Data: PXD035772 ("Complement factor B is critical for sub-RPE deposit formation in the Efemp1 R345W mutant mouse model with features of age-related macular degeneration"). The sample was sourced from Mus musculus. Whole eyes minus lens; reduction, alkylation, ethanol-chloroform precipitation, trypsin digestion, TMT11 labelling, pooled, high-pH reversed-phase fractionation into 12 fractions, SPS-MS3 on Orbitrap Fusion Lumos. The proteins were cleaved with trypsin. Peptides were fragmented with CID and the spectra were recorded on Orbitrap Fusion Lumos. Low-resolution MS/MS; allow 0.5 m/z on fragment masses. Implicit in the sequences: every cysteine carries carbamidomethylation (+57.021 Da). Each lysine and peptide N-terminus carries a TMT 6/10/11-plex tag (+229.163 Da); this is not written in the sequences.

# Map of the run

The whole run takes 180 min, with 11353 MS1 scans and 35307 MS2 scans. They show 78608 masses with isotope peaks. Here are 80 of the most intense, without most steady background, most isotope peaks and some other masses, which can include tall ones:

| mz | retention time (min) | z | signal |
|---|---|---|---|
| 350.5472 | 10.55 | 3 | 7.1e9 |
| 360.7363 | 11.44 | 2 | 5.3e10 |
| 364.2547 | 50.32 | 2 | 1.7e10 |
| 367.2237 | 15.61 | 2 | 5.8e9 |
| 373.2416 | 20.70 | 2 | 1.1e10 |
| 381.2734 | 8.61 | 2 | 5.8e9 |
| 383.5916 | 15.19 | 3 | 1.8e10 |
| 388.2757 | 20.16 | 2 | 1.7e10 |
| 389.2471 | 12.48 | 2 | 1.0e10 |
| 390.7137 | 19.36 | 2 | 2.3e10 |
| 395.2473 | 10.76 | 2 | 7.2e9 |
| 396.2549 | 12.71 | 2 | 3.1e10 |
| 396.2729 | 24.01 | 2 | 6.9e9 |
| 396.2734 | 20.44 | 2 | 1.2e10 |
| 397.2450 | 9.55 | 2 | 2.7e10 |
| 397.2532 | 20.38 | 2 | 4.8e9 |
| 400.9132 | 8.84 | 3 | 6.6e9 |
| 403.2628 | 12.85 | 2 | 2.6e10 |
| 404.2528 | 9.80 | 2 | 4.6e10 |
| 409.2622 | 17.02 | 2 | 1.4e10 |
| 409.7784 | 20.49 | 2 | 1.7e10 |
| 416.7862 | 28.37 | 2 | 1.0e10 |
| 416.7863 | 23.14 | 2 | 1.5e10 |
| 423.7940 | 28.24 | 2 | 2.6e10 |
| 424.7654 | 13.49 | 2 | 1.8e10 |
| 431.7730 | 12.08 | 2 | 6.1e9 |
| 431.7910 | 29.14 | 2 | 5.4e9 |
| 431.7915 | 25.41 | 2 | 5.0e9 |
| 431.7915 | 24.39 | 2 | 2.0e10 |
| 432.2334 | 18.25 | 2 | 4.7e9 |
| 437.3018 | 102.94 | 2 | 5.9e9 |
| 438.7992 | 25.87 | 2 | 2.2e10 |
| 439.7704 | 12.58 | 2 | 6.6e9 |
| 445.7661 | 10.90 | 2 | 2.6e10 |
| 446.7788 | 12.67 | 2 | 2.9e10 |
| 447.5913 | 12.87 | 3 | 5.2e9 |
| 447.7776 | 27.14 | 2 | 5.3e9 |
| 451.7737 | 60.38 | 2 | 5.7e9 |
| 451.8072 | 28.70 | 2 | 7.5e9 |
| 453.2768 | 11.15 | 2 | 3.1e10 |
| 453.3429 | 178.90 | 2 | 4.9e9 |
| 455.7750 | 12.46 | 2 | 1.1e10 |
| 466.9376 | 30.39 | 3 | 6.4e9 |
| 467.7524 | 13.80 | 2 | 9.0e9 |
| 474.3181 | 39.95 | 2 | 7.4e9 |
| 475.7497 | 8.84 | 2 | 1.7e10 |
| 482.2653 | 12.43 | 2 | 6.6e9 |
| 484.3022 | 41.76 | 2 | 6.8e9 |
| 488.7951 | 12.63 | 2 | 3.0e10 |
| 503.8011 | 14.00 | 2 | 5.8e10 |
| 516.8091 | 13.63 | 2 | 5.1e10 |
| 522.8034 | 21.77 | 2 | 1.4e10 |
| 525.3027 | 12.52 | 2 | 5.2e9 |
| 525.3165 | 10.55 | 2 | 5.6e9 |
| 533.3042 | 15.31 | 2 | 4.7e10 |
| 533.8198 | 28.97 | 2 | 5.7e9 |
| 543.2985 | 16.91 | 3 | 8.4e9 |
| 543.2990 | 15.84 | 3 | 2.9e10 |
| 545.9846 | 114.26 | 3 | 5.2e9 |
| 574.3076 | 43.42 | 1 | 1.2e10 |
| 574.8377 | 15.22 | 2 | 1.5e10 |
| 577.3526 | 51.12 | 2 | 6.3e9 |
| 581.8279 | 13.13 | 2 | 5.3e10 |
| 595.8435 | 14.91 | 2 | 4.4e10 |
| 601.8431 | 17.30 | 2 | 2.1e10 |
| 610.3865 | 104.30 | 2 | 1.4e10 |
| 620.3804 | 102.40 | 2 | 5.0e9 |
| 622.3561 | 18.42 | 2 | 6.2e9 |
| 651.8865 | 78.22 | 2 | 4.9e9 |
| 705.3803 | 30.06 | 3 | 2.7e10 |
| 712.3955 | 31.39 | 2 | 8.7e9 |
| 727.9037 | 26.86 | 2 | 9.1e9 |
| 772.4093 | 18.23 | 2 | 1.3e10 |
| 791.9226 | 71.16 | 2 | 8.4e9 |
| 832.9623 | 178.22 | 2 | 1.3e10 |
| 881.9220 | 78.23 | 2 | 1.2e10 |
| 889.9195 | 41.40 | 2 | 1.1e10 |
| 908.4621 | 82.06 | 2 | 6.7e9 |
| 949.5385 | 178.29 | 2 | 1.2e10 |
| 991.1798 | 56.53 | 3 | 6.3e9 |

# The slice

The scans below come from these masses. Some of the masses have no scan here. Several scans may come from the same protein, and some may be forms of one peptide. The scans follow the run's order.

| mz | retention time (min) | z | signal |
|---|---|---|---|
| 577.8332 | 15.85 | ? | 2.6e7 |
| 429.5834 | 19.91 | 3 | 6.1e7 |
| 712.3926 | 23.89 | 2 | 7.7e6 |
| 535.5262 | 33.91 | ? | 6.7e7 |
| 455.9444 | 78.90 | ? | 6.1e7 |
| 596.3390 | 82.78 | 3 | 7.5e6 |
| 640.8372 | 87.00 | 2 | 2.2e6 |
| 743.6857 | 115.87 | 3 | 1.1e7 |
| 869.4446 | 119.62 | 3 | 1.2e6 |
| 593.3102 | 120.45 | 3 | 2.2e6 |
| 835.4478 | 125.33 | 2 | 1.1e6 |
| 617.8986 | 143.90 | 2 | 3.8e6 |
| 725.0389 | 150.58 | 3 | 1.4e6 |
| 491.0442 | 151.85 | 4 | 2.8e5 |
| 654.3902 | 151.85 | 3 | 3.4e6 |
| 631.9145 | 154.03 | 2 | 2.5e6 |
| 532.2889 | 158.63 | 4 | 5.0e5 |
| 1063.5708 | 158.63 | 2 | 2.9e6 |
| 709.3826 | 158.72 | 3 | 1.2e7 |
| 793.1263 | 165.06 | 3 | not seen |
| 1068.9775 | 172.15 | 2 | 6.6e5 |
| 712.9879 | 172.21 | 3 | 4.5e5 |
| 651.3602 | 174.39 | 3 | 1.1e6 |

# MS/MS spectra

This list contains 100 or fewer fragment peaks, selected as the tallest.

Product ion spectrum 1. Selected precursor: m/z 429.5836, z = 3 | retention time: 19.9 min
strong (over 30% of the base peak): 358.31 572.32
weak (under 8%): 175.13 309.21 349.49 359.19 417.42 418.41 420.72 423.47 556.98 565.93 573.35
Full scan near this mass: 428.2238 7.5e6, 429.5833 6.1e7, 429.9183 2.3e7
Fragment matches: y_6-H2O++ (349.49); b_1+ or y_6++ (358.31); b_3+ (572.32); b_3+ iso1 (573.35)
Putative peptide: QVDPSVTRR - probable, 95%
Source protein: Protein MEMO1 (Memo1, Q91VH6)

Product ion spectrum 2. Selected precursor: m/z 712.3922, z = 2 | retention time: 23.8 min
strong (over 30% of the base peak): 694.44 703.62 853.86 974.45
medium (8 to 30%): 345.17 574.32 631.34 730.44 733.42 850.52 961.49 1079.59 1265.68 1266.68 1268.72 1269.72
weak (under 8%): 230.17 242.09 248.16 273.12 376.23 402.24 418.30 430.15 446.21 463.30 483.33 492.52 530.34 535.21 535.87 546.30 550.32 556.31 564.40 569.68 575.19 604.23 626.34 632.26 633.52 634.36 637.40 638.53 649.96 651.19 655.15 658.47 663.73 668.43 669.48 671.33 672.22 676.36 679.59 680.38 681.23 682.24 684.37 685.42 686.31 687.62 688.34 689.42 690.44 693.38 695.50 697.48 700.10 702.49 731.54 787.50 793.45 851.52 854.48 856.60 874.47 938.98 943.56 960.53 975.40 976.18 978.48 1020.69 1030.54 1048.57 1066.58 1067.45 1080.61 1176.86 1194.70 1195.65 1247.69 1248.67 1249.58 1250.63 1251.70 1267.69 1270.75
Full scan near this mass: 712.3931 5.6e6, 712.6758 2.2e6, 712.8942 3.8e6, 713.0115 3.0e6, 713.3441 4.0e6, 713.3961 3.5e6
Fragment matches: b_1+ (345.17); y_1+ (376.23); y_2+ (463.30); a_3+ (546.30); y_3+ (550.32); b_3+ (574.32); b_3+ iso1 (575.19); b_4+ (631.34); b_4+ iso1 (632.26); y_4+ (637.40); y_4+ iso1 (638.53); y_5-H2O+ (676.36); y_5+ (694.44); y_5+ iso1 (695.50); a_5+ (702.49); p-H2O++ (703.62); b_5+ (730.44); b_5+ iso1 (731.54); b_6+ (787.50); y_6+ (793.45); y_7+ (850.52); y_7+ iso1 (851.52); b_7-H2O+ (856.60); b_7+ (874.47); b_8+ (961.49); y_8+ (978.48); b_9+ (1048.57); y_9+ (1079.59); y_9+ iso1 (1080.61)
Putative peptide: DTQGVGSSSK - secure, 99%
Source protein: AT-rich interactive domain-containing protein 4B (Arid4b, A2CG63)

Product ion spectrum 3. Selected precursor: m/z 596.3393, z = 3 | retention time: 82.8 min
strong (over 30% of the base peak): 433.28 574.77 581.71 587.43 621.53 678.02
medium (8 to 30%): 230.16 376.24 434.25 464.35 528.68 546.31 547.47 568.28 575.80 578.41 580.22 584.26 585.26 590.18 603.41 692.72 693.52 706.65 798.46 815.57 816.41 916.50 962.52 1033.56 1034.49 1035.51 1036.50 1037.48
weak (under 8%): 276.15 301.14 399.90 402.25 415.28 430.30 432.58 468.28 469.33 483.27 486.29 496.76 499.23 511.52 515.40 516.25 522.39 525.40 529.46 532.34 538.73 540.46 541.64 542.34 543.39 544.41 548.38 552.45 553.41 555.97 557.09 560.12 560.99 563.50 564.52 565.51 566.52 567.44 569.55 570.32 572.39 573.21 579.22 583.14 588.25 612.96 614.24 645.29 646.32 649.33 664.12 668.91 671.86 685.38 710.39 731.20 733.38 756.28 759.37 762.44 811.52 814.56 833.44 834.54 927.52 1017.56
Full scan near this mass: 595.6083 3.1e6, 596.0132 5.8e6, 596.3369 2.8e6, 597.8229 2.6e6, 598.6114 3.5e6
Fragment matches: y_1+ (376.24); y_2+ (433.28); y_2+ iso1 (434.25); b_6++ (464.35); b_2+ (486.29); b_7++ (528.68); y_3+ (546.31); y_9-H2O++ (578.41); y_9++ (587.43); y_4+ (603.41); b_3+ (614.24); b_9++ (621.53); b_10++ (678.02); b_4+ (685.38); b_11++ or y_11-H2O++ (706.65); b_5+ (798.46); b_6+ (927.52)
Putative peptide: QQQALEEQGLGK - secure, 99%
Source protein: Calmodulin-regulated spectrin-associated protein 1 (Camsap1, A2AHC3)

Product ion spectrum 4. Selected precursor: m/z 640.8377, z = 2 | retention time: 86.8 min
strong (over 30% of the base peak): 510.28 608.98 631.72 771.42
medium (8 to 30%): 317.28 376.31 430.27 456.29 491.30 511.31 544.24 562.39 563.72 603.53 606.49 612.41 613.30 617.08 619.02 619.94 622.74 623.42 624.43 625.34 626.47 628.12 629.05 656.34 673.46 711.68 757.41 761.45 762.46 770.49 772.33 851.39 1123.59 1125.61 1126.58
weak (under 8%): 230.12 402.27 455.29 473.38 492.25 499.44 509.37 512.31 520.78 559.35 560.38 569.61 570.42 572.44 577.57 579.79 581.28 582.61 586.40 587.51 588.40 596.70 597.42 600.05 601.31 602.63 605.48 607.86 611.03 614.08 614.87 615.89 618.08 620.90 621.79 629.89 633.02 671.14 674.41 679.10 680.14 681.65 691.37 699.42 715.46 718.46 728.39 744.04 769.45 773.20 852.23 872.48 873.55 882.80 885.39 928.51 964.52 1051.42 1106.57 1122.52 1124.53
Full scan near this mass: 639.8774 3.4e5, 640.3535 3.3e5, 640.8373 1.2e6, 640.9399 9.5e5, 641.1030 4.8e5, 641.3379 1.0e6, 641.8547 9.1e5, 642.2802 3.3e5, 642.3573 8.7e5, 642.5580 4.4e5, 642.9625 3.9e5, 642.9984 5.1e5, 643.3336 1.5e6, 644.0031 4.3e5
Fragment matches: b_1+ (317.28); a_2+ (402.27); b_2+ (430.27); a_3+ (499.44); b_3-H2O+ (509.37); y_4+ (510.28); y_4+ iso1 (511.31); y_5+ (625.34); p-H2O++ (631.72); b_4+ (656.34); b_5+ (771.42); b_5+ iso1 (772.33); y_7+ (851.39); y_7+ iso1 (852.23); b_6+ (872.48); y_8+ (964.52); b_8+ (1106.57)
Putative peptide: SLPEDTFSR - favoured, 65%
Source protein: Huntingtin (Htt, P42859), if the peptide is right

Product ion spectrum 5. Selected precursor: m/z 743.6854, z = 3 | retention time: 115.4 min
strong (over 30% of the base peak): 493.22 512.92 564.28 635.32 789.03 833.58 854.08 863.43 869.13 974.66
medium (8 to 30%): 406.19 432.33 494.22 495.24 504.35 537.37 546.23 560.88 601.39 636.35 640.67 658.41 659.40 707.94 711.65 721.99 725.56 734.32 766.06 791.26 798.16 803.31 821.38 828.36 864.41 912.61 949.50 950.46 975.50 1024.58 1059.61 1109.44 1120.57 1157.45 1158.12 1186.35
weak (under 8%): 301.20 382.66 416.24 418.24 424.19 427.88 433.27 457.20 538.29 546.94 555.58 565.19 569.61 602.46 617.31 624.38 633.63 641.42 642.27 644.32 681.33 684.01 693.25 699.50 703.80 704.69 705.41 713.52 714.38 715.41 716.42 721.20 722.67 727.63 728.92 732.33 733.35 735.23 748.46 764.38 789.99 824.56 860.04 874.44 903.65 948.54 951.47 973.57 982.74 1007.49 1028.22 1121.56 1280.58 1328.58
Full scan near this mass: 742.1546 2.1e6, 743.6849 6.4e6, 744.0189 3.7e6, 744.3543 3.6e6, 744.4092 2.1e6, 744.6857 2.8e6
Fragment matches: y_3+ (406.19); b_6++ (432.33); y_4+ (493.22); y_4+ iso1 (494.22); b_8++ (504.35); b_3+ or y_5-H2O+ (546.23); b_9++ (560.88); y_5+ (564.28); y_5+ iso1 (565.19); y_6-H2O+ (617.31); y_6+ (635.32); y_6+ iso1 (636.35); b_10++ or y_12++ (640.67); y_13++ (684.01); b_4+ (693.25); y_7+ (734.32); y_7+ iso1 (735.23); b_12++ (748.46); b_5+ (764.38); b_13-H2O++ (789.03); b_13++ (798.16); y_8-H2O+ (803.31); y_8+ (821.38); b_14++ (833.58); b_6+ (863.43); b_6+ iso1 (864.41); b_15++ (869.13); b_16++ (912.61); y_9+ (949.50); b_8+ (1007.49); y_10+ (1109.44); b_9+ (1120.57); b_9+ iso1 (1121.56); b_10+ (1280.58)
Putative peptide: CGVM(ox)AVSGLCQSVAASCAR - secure, 99%
Source protein: Microfibrillar-associated protein 2 (Mfap2, P55002)

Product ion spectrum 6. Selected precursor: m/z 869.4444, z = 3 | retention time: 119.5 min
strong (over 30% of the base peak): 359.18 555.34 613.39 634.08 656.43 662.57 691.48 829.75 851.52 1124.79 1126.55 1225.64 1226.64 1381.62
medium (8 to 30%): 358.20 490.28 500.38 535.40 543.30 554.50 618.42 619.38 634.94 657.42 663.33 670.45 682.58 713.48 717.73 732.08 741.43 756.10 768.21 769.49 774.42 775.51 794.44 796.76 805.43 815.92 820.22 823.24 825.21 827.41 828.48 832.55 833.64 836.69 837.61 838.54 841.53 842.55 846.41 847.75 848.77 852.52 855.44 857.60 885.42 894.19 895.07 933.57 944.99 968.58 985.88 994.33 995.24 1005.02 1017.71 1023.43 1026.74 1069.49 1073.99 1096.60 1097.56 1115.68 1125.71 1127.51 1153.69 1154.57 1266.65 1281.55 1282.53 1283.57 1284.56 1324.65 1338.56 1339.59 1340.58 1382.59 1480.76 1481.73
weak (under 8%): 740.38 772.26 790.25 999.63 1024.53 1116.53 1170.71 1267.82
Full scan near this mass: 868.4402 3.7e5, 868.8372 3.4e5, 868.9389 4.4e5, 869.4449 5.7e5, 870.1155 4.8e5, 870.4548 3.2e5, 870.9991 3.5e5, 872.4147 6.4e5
Fragment matches: y_3+ or b_1+ (359.18); y_11++ (535.40); b_3+ (543.30); y_5+ (555.34); b_10++ (613.39); b_4+ (656.43); b_4+ iso1 (657.42); y_15++ (691.48); b_5+ (713.48); y_16++ (756.10); b_14++ (769.49); y_18++ (855.44); y_9+ (885.42); b_18++ (933.57); b_8+ (968.58); b_20++ (1026.74); y_11+ (1069.49); b_9+ (1096.60); b_9+ iso1 (1097.56); b_22-H2O++ or y_24-H2O++ (1115.68); y_24++ or b_22++ (1124.79); y_12+ (1126.55); y_12+ iso1 (1127.51); b_10+ (1225.64); b_10+ iso1 (1226.64); y_15+ (1381.62); y_15+ iso1 (1382.59); b_13+ (1480.76); b_13+ iso1 (1481.73)
Putative peptide: ELALGPSAQEPSAGPSGSGEPVPSR - secure, 99%
Source protein: Endonuclease 8-like 2 (Neil2, Q6R2P8)

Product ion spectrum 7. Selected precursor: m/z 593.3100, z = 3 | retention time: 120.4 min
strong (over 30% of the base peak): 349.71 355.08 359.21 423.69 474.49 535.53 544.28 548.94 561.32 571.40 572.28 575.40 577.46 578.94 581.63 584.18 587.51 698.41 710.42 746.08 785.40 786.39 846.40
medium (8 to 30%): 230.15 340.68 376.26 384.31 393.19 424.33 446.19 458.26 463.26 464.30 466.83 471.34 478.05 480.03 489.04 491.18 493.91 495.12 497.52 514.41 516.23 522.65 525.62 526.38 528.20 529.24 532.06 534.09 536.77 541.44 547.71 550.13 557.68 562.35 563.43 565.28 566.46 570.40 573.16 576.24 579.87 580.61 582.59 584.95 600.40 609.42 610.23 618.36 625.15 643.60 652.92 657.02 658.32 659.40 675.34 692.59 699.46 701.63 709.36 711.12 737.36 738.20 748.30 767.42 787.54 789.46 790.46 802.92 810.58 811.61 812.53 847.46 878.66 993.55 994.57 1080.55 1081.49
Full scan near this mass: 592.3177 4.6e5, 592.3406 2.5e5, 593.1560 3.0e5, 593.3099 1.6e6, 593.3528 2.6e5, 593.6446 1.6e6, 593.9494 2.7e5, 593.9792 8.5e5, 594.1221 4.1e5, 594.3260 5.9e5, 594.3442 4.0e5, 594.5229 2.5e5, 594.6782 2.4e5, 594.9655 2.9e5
Fragment matches: y_6++ (349.71); y_3+ (359.21); y_7++ (393.19); y_8++ (466.83); b_2+ (471.34); b_7++ (497.52); y_5+ (561.32); y_5+ iso1 (562.35); p-H2O+++ (587.51); b_3-H2O+ or b_9-H2O++ (600.40); b_9++ (609.42); b_3+ (618.36); b_10++ (652.92); b_4+ (675.34); y_6+ (698.41); y_6+ iso1 (699.46); b_11++ (710.42); b_12++ (746.08); y_7+ (785.40); y_7+ iso1 (786.39); b_5+ (789.46); b_5+ iso1 (790.46); b_6+ (846.40); b_6+ iso1 (847.46); b_7+ (993.55); b_7+ iso1 (994.57); b_8+ (1080.55); b_8+ iso1 (1081.49)
Putative peptide: IQFGNGFSHSDALR - secure, 99%
Source protein: Calcitonin gene-related peptide type 1 receptor (Calcrl, Q9R1W5)

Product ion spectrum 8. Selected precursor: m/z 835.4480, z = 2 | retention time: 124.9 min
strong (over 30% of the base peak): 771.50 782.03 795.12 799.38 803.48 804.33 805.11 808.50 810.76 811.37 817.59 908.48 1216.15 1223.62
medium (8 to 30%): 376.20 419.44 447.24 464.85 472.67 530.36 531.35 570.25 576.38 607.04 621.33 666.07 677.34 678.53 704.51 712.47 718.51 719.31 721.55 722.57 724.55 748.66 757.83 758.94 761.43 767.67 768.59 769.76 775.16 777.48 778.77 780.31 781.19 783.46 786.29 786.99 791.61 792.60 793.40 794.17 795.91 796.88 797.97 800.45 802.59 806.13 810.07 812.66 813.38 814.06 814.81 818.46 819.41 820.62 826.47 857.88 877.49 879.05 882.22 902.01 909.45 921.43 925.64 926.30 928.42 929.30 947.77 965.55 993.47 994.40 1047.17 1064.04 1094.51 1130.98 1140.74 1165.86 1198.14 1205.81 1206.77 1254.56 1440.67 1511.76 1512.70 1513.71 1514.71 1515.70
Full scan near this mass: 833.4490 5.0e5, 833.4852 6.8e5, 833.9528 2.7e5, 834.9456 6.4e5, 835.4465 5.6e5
Fragment matches: no ion series assigned
Putative peptide: no peptide assigned

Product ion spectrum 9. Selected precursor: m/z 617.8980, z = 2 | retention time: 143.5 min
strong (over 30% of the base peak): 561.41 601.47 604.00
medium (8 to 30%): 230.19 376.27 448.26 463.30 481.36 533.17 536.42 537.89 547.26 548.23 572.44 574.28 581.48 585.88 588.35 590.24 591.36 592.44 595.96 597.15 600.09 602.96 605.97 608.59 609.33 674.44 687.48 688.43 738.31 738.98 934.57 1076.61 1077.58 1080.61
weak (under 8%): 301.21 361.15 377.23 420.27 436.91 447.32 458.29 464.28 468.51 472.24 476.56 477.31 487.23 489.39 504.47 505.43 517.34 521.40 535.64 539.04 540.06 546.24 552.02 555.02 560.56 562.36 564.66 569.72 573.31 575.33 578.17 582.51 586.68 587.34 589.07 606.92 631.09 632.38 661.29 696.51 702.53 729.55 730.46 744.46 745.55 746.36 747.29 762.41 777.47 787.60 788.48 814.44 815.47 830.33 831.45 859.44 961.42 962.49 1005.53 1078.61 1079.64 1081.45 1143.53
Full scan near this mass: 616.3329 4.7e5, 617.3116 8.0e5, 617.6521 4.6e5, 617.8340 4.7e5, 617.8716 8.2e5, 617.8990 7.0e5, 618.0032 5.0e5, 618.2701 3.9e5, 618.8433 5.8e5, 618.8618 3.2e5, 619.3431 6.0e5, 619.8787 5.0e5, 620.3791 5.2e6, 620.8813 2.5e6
Fragment matches: b_1+ (301.21); y_1+ (376.27); y_1+ iso1 (377.23); a_2+ (420.27); b_2+ (448.26); y_2+ (489.39); b_3+ (561.41); b_3+ iso1 (562.36); b_4+ (632.38); y_4+ (674.44); b_5+ (746.36); b_5+ iso1 (747.29); y_5+ (787.60); y_5+ iso1 (788.48); b_6+ (859.44); y_6+ (934.57)
Putative peptide: AFIANLK - secure, 98%
Source protein: Huntingtin (Htt, P42859)

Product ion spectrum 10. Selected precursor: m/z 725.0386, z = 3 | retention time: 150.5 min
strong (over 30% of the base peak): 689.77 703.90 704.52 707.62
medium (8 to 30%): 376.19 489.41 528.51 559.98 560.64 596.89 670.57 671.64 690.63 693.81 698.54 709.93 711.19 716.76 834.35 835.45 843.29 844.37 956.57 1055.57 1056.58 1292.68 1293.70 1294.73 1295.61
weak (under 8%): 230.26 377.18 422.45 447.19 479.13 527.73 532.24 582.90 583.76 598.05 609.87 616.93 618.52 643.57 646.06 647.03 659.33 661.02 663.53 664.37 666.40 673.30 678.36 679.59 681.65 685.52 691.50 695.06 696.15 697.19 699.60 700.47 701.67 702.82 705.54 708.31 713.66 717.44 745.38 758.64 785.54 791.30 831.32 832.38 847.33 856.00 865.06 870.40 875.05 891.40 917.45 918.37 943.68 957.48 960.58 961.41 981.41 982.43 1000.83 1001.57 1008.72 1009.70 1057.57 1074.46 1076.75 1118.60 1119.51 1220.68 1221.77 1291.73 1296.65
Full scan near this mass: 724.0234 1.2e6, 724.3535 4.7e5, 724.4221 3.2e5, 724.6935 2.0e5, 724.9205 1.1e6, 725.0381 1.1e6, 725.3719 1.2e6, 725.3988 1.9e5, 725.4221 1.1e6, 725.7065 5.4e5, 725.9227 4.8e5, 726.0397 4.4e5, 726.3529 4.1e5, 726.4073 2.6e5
Fragment matches: b_8++ (528.51); y_10++ (559.98); b_9++ (596.89); b_10++ (670.57); b_11-H2O++ (689.77); y_8+ (834.35); b_6+ (843.29); b_7+ (956.57); y_9+ (981.41); y_9+ iso1 (982.43); b_8+ (1055.57); y_10+ (1118.60)
Putative peptide: LDAENAIVHM(ox)GGQW(kyn)LGGR - favoured, 80%
Source protein: Nucleolysin TIAR (Tial1, P70318), if the peptide is right

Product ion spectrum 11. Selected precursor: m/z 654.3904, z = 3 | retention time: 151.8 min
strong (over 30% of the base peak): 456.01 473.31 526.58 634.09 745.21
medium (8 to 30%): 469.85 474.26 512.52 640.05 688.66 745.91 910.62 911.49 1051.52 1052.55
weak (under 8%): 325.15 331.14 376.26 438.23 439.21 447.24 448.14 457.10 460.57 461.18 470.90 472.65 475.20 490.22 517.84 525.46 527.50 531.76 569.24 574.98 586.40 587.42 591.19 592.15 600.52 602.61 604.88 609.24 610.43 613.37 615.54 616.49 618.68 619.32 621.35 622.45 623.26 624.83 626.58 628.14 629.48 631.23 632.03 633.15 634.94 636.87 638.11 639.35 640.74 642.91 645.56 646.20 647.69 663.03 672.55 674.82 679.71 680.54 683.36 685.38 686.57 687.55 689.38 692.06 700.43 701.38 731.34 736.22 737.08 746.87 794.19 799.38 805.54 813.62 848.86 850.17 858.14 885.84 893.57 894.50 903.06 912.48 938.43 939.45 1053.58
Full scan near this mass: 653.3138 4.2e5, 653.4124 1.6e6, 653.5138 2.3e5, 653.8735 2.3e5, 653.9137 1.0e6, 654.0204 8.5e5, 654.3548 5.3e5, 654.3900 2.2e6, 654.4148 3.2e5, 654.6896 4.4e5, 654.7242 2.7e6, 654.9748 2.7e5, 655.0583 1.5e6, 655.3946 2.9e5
Fragment matches: y_1+ (376.26); y_6++ (456.01); b_6++ (469.85); y_2+ (473.31); y_2+ iso1 (474.26); y_7++ (512.52); b_7++ (526.58); y_3+ (586.40); b_10++ (688.66); y_4+ (700.43); b_11++ (745.21); y_6+ (910.62); y_6+ iso1 (911.49); b_6+ (938.43); b_7+ (1051.52); b_7+ iso1 (1052.55)
Putative peptide: HNQLSEIPLNLPK - secure, 99%
Source protein: Asporin (Aspn, Q99MQ4)

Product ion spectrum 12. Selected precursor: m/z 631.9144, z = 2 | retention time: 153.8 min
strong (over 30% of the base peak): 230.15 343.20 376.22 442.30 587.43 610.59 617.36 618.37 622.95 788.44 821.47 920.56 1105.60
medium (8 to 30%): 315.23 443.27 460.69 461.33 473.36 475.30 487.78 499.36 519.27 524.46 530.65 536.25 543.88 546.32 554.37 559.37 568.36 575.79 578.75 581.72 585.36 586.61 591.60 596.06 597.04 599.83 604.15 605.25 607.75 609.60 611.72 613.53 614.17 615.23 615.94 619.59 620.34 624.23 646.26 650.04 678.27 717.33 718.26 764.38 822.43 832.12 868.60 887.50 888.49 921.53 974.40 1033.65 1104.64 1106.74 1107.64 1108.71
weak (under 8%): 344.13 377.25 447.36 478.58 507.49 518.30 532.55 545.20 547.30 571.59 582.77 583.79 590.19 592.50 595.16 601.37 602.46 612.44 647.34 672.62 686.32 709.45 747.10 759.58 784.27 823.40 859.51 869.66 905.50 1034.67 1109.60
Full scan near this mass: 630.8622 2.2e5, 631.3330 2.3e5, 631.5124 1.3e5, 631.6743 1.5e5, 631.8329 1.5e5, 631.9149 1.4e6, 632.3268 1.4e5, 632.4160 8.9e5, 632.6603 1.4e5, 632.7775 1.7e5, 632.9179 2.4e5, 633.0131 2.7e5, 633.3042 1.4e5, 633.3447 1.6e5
Fragment matches: a_1+ (315.23); b_1+ (343.20); y_1+ (376.22); y_1+ iso1 (377.25); b_2+ (442.30); b_2+ iso1 (443.27); y_2+ (475.30); b_3+ (499.36); y_3+ (546.32); y_3+ iso1 (547.30); y_4+ (617.36); p-H2O++ (622.95); b_5+ (717.33); b_5+ iso1 (718.26); y_5+ (764.38); b_6+ (788.44); y_6+ (821.47); y_6+ iso1 (822.43); a_7+ (859.51); b_7+ (887.50); b_7+ iso1 (888.49); y_7+ (920.56); y_7+ iso1 (921.53)
Putative peptide: IVGFAAVK - secure, 99%
Source protein: Nesprin-1 (Syne1, Q6ZWR6)

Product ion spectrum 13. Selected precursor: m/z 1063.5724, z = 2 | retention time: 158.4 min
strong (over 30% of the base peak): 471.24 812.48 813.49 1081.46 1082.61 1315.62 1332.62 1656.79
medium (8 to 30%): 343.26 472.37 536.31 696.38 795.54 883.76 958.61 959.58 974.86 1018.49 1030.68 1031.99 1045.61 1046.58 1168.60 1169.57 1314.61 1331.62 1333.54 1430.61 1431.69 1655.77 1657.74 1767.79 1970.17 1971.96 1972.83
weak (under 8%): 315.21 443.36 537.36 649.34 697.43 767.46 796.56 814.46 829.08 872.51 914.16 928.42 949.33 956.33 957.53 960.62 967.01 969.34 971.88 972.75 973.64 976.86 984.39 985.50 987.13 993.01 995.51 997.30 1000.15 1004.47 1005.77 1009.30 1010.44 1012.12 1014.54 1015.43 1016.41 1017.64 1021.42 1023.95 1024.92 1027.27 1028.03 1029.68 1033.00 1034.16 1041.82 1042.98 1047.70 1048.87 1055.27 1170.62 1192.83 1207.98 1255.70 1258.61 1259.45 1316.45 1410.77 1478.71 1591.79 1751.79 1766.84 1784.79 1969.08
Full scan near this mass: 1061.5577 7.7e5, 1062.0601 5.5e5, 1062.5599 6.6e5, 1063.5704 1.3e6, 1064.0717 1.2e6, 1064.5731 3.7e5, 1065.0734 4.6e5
Fragment matches: a_1+ (315.21); b_1+ (343.26); a_2+ (443.36); b_2+ (471.24); b_2+ iso1 (472.37); y_2+ (536.31); y_2+ iso1 (537.36); y_3+ (649.34); b_4+ (696.38); b_4+ iso1 (697.43); a_5+ (767.46); b_5+ (795.54); b_5+ iso1 (796.56); y_4+ (812.48); y_4+ iso1 (813.49); b_6+ (958.61); y_6+ (984.39); a_7+ (1017.64); b_7+ (1045.61); y_7+ (1081.46); y_8+ (1168.60); b_10+ or y_9-NH3+ (1314.61); y_9+ (1331.62); y_10+ (1430.61); y_12+ (1655.77); y_13-NH3+ (1766.84)
Putative peptide: LQPQVYSPGDYICK - secure, 99%
Source protein: Cyclic nucleotide-gated channel alpha-1 (Cnga1, P29974)

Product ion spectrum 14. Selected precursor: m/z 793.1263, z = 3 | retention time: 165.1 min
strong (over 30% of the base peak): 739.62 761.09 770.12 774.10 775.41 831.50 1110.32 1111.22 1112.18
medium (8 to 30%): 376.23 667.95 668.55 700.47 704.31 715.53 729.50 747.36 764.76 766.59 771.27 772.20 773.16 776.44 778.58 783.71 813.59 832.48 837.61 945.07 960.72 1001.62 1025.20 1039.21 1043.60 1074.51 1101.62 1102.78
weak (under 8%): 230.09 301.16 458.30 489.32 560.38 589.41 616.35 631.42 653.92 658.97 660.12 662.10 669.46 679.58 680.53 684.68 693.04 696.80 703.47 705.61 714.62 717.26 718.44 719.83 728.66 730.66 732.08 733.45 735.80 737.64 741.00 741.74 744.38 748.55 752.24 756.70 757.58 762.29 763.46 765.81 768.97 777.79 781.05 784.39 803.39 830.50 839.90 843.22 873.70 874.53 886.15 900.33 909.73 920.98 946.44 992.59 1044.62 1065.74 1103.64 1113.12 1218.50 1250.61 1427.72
Fragment matches: a_1+ (301.16); y_1+ (376.23); b_2+ (458.30); y_2+ (489.32); y_3+ (560.38); b_3+ (589.41); y_4+ (631.42); b_8++ (667.95); y_5-H2O+ (700.47); b_4+ (704.31); y_5+ (718.44); b_10++ (774.10); a_5+ (775.41); b_5+ (803.39); y_6-H2O+ (813.59); b_11++ (830.50); y_6+ (831.50); y_6+ iso1 (832.48); y_12++ (837.61); b_14++ (945.07); y_7+ (946.44); y_14++ (960.72); b_15++ (1001.62); y_15++ (1025.20); y_8+ (1043.60); y_8+ iso1 (1044.62)
Putative peptide: VEMDVSSKPDLSAALK - secure, 99%
Source protein: Neurofilament light polypeptide (Nefl, P08551)

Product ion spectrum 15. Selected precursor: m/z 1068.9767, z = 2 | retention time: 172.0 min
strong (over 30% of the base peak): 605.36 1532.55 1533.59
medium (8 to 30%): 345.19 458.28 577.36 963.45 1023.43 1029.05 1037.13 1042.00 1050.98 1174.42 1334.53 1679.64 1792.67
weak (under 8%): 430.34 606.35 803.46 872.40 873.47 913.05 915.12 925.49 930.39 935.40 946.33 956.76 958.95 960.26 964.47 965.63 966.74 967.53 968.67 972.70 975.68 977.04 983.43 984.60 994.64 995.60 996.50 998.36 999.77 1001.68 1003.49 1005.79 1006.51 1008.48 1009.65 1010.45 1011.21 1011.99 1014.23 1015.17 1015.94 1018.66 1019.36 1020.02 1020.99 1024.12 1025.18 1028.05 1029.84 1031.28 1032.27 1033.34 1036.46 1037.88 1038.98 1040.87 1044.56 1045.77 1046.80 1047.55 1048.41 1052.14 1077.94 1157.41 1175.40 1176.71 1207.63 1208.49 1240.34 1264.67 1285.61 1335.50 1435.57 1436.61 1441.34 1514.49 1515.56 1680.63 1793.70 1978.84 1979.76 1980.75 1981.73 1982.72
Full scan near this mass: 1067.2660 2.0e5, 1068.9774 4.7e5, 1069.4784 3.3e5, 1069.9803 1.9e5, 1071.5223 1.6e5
Fragment matches: b_1+ (345.19); a_2+ (430.34); b_2+ (458.28); a_3+ (577.36); b_3+ (605.36); b_3+ iso1 (606.35); b_5+ (803.46); y_7+ (930.39); a_6+ (935.40); b_6+ (963.45); b_6+ iso1 (964.47); y_9-NH3+ (1157.41); y_9+ (1174.42); y_9+ iso1 (1175.40); b_8+ (1207.63); b_8+ iso1 (1208.49); b_9+ (1264.67); y_10+ (1334.53); y_10+ iso1 (1335.50); y_11+ (1435.57); y_11+ iso1 (1436.61); y_12-H2O+ (1514.49); y_12-NH3+ (1515.56); y_12+ (1532.55); y_12+ iso1 (1533.59); y_13+ (1679.64); y_13+ iso1 (1680.63); y_14+ (1792.67); y_14+ iso1 (1793.70)
Putative peptide: DLFPTCPFGCQCYSR - secure, 99%
Source protein: Asporin (Aspn, Q99MQ4)

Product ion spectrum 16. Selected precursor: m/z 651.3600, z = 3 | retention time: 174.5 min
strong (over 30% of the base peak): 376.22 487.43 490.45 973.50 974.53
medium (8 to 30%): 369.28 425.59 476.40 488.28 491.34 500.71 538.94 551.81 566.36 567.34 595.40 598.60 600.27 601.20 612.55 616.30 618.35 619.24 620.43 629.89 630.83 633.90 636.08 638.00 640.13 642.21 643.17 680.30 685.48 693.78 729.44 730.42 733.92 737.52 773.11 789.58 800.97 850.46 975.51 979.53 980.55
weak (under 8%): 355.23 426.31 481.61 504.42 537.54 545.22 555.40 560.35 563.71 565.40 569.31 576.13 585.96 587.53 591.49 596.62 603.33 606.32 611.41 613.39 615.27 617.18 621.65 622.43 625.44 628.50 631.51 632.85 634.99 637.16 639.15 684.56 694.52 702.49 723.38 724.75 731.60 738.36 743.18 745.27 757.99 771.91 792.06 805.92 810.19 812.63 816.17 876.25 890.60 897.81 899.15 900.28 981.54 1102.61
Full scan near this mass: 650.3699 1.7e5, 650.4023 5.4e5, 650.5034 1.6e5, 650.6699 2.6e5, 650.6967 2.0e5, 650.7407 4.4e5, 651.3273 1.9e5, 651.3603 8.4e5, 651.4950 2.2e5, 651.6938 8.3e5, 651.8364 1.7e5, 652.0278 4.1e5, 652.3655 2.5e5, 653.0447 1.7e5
Fragment matches: b_4++ (369.28); y_1+ (376.22); y_5++ (487.43); b_6++ (490.45); b_7++ (538.94); y_6++ (551.81); y_2+ (566.36); y_2+ iso1 (567.34); b_3+ (600.27); b_8++ (612.55); b_9++ (693.78); y_3+ (729.44); y_3+ iso1 (730.42); b_4+ (737.52); b_5+ (850.46); y_5+ (973.50); y_5+ iso1 (974.53); b_6+ (979.53); b_6+ iso1 (980.55); y_6+ (1102.61)
Putative peptide: QELHLEPFYW(kyn)K - probable, 90%
Source protein: Laminin subunit alpha-2 (Lama2, Q60675)

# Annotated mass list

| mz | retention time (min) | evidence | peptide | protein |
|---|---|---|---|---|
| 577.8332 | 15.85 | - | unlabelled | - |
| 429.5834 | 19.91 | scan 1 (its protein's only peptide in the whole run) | QVDPSVTRR | Memo1 (rests on one peptide) |
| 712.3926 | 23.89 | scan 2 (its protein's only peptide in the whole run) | DTQGVGSSSK | Arid4b (rests on one peptide) |
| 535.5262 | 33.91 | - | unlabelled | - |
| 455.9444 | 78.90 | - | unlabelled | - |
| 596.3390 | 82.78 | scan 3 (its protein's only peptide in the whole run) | QQQALEEQGLGK | Camsap1 (rests on one peptide) |
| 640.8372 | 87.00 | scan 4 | SLPEDTFSR (uncertain) | Htt, if the peptide is right |
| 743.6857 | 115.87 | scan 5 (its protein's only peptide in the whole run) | CGVM(ox)AVSGLCQSVAASCAR | Mfap2 (rests on one peptide) |
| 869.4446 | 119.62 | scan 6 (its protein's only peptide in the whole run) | ELALGPSAQEPSAGPSGSGEPVPSR | Neil2 (rests on one peptide) |
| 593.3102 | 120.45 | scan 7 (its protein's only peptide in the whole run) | IQFGNGFSHSDALR | Calcrl (rests on one peptide) |
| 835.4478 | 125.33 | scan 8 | unlabelled | - |
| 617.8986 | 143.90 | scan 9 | AFIANLK | Htt |
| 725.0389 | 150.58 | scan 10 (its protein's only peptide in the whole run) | LDAENAIVHM(ox)GGQW(kyn)LGGR (uncertain) | Tial1, if the peptide is right (rests on one peptide) |
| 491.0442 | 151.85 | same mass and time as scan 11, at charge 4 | HNQLSEIPLNLPK | Aspn |
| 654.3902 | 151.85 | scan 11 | HNQLSEIPLNLPK | Aspn |
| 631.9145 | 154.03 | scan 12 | IVGFAAVK | Syne1 |
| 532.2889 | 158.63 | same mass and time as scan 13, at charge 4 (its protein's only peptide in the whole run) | LQPQVYSPGDYICK | Cnga1 (rests on one peptide) |
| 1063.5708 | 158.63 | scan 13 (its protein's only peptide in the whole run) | LQPQVYSPGDYICK | Cnga1 (rests on one peptide) |
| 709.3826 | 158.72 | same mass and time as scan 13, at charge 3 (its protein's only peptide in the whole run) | LQPQVYSPGDYICK | Cnga1 (rests on one peptide) |
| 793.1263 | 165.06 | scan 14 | VEMDVSSKPDLSAALK | Nefl |
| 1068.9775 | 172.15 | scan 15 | DLFPTCPFGCQCYSR | Aspn |
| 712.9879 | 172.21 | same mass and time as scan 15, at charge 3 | DLFPTCPFGCQCYSR | Aspn |
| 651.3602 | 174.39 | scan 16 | QELHLEPFYW(kyn)K | Lama2 |

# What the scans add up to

- Scans 11 and 15: 2 peptides of Asporin (Aspn, Q99MQ4). These scans cover residues 63-77 and 152-164 of its 373 residues.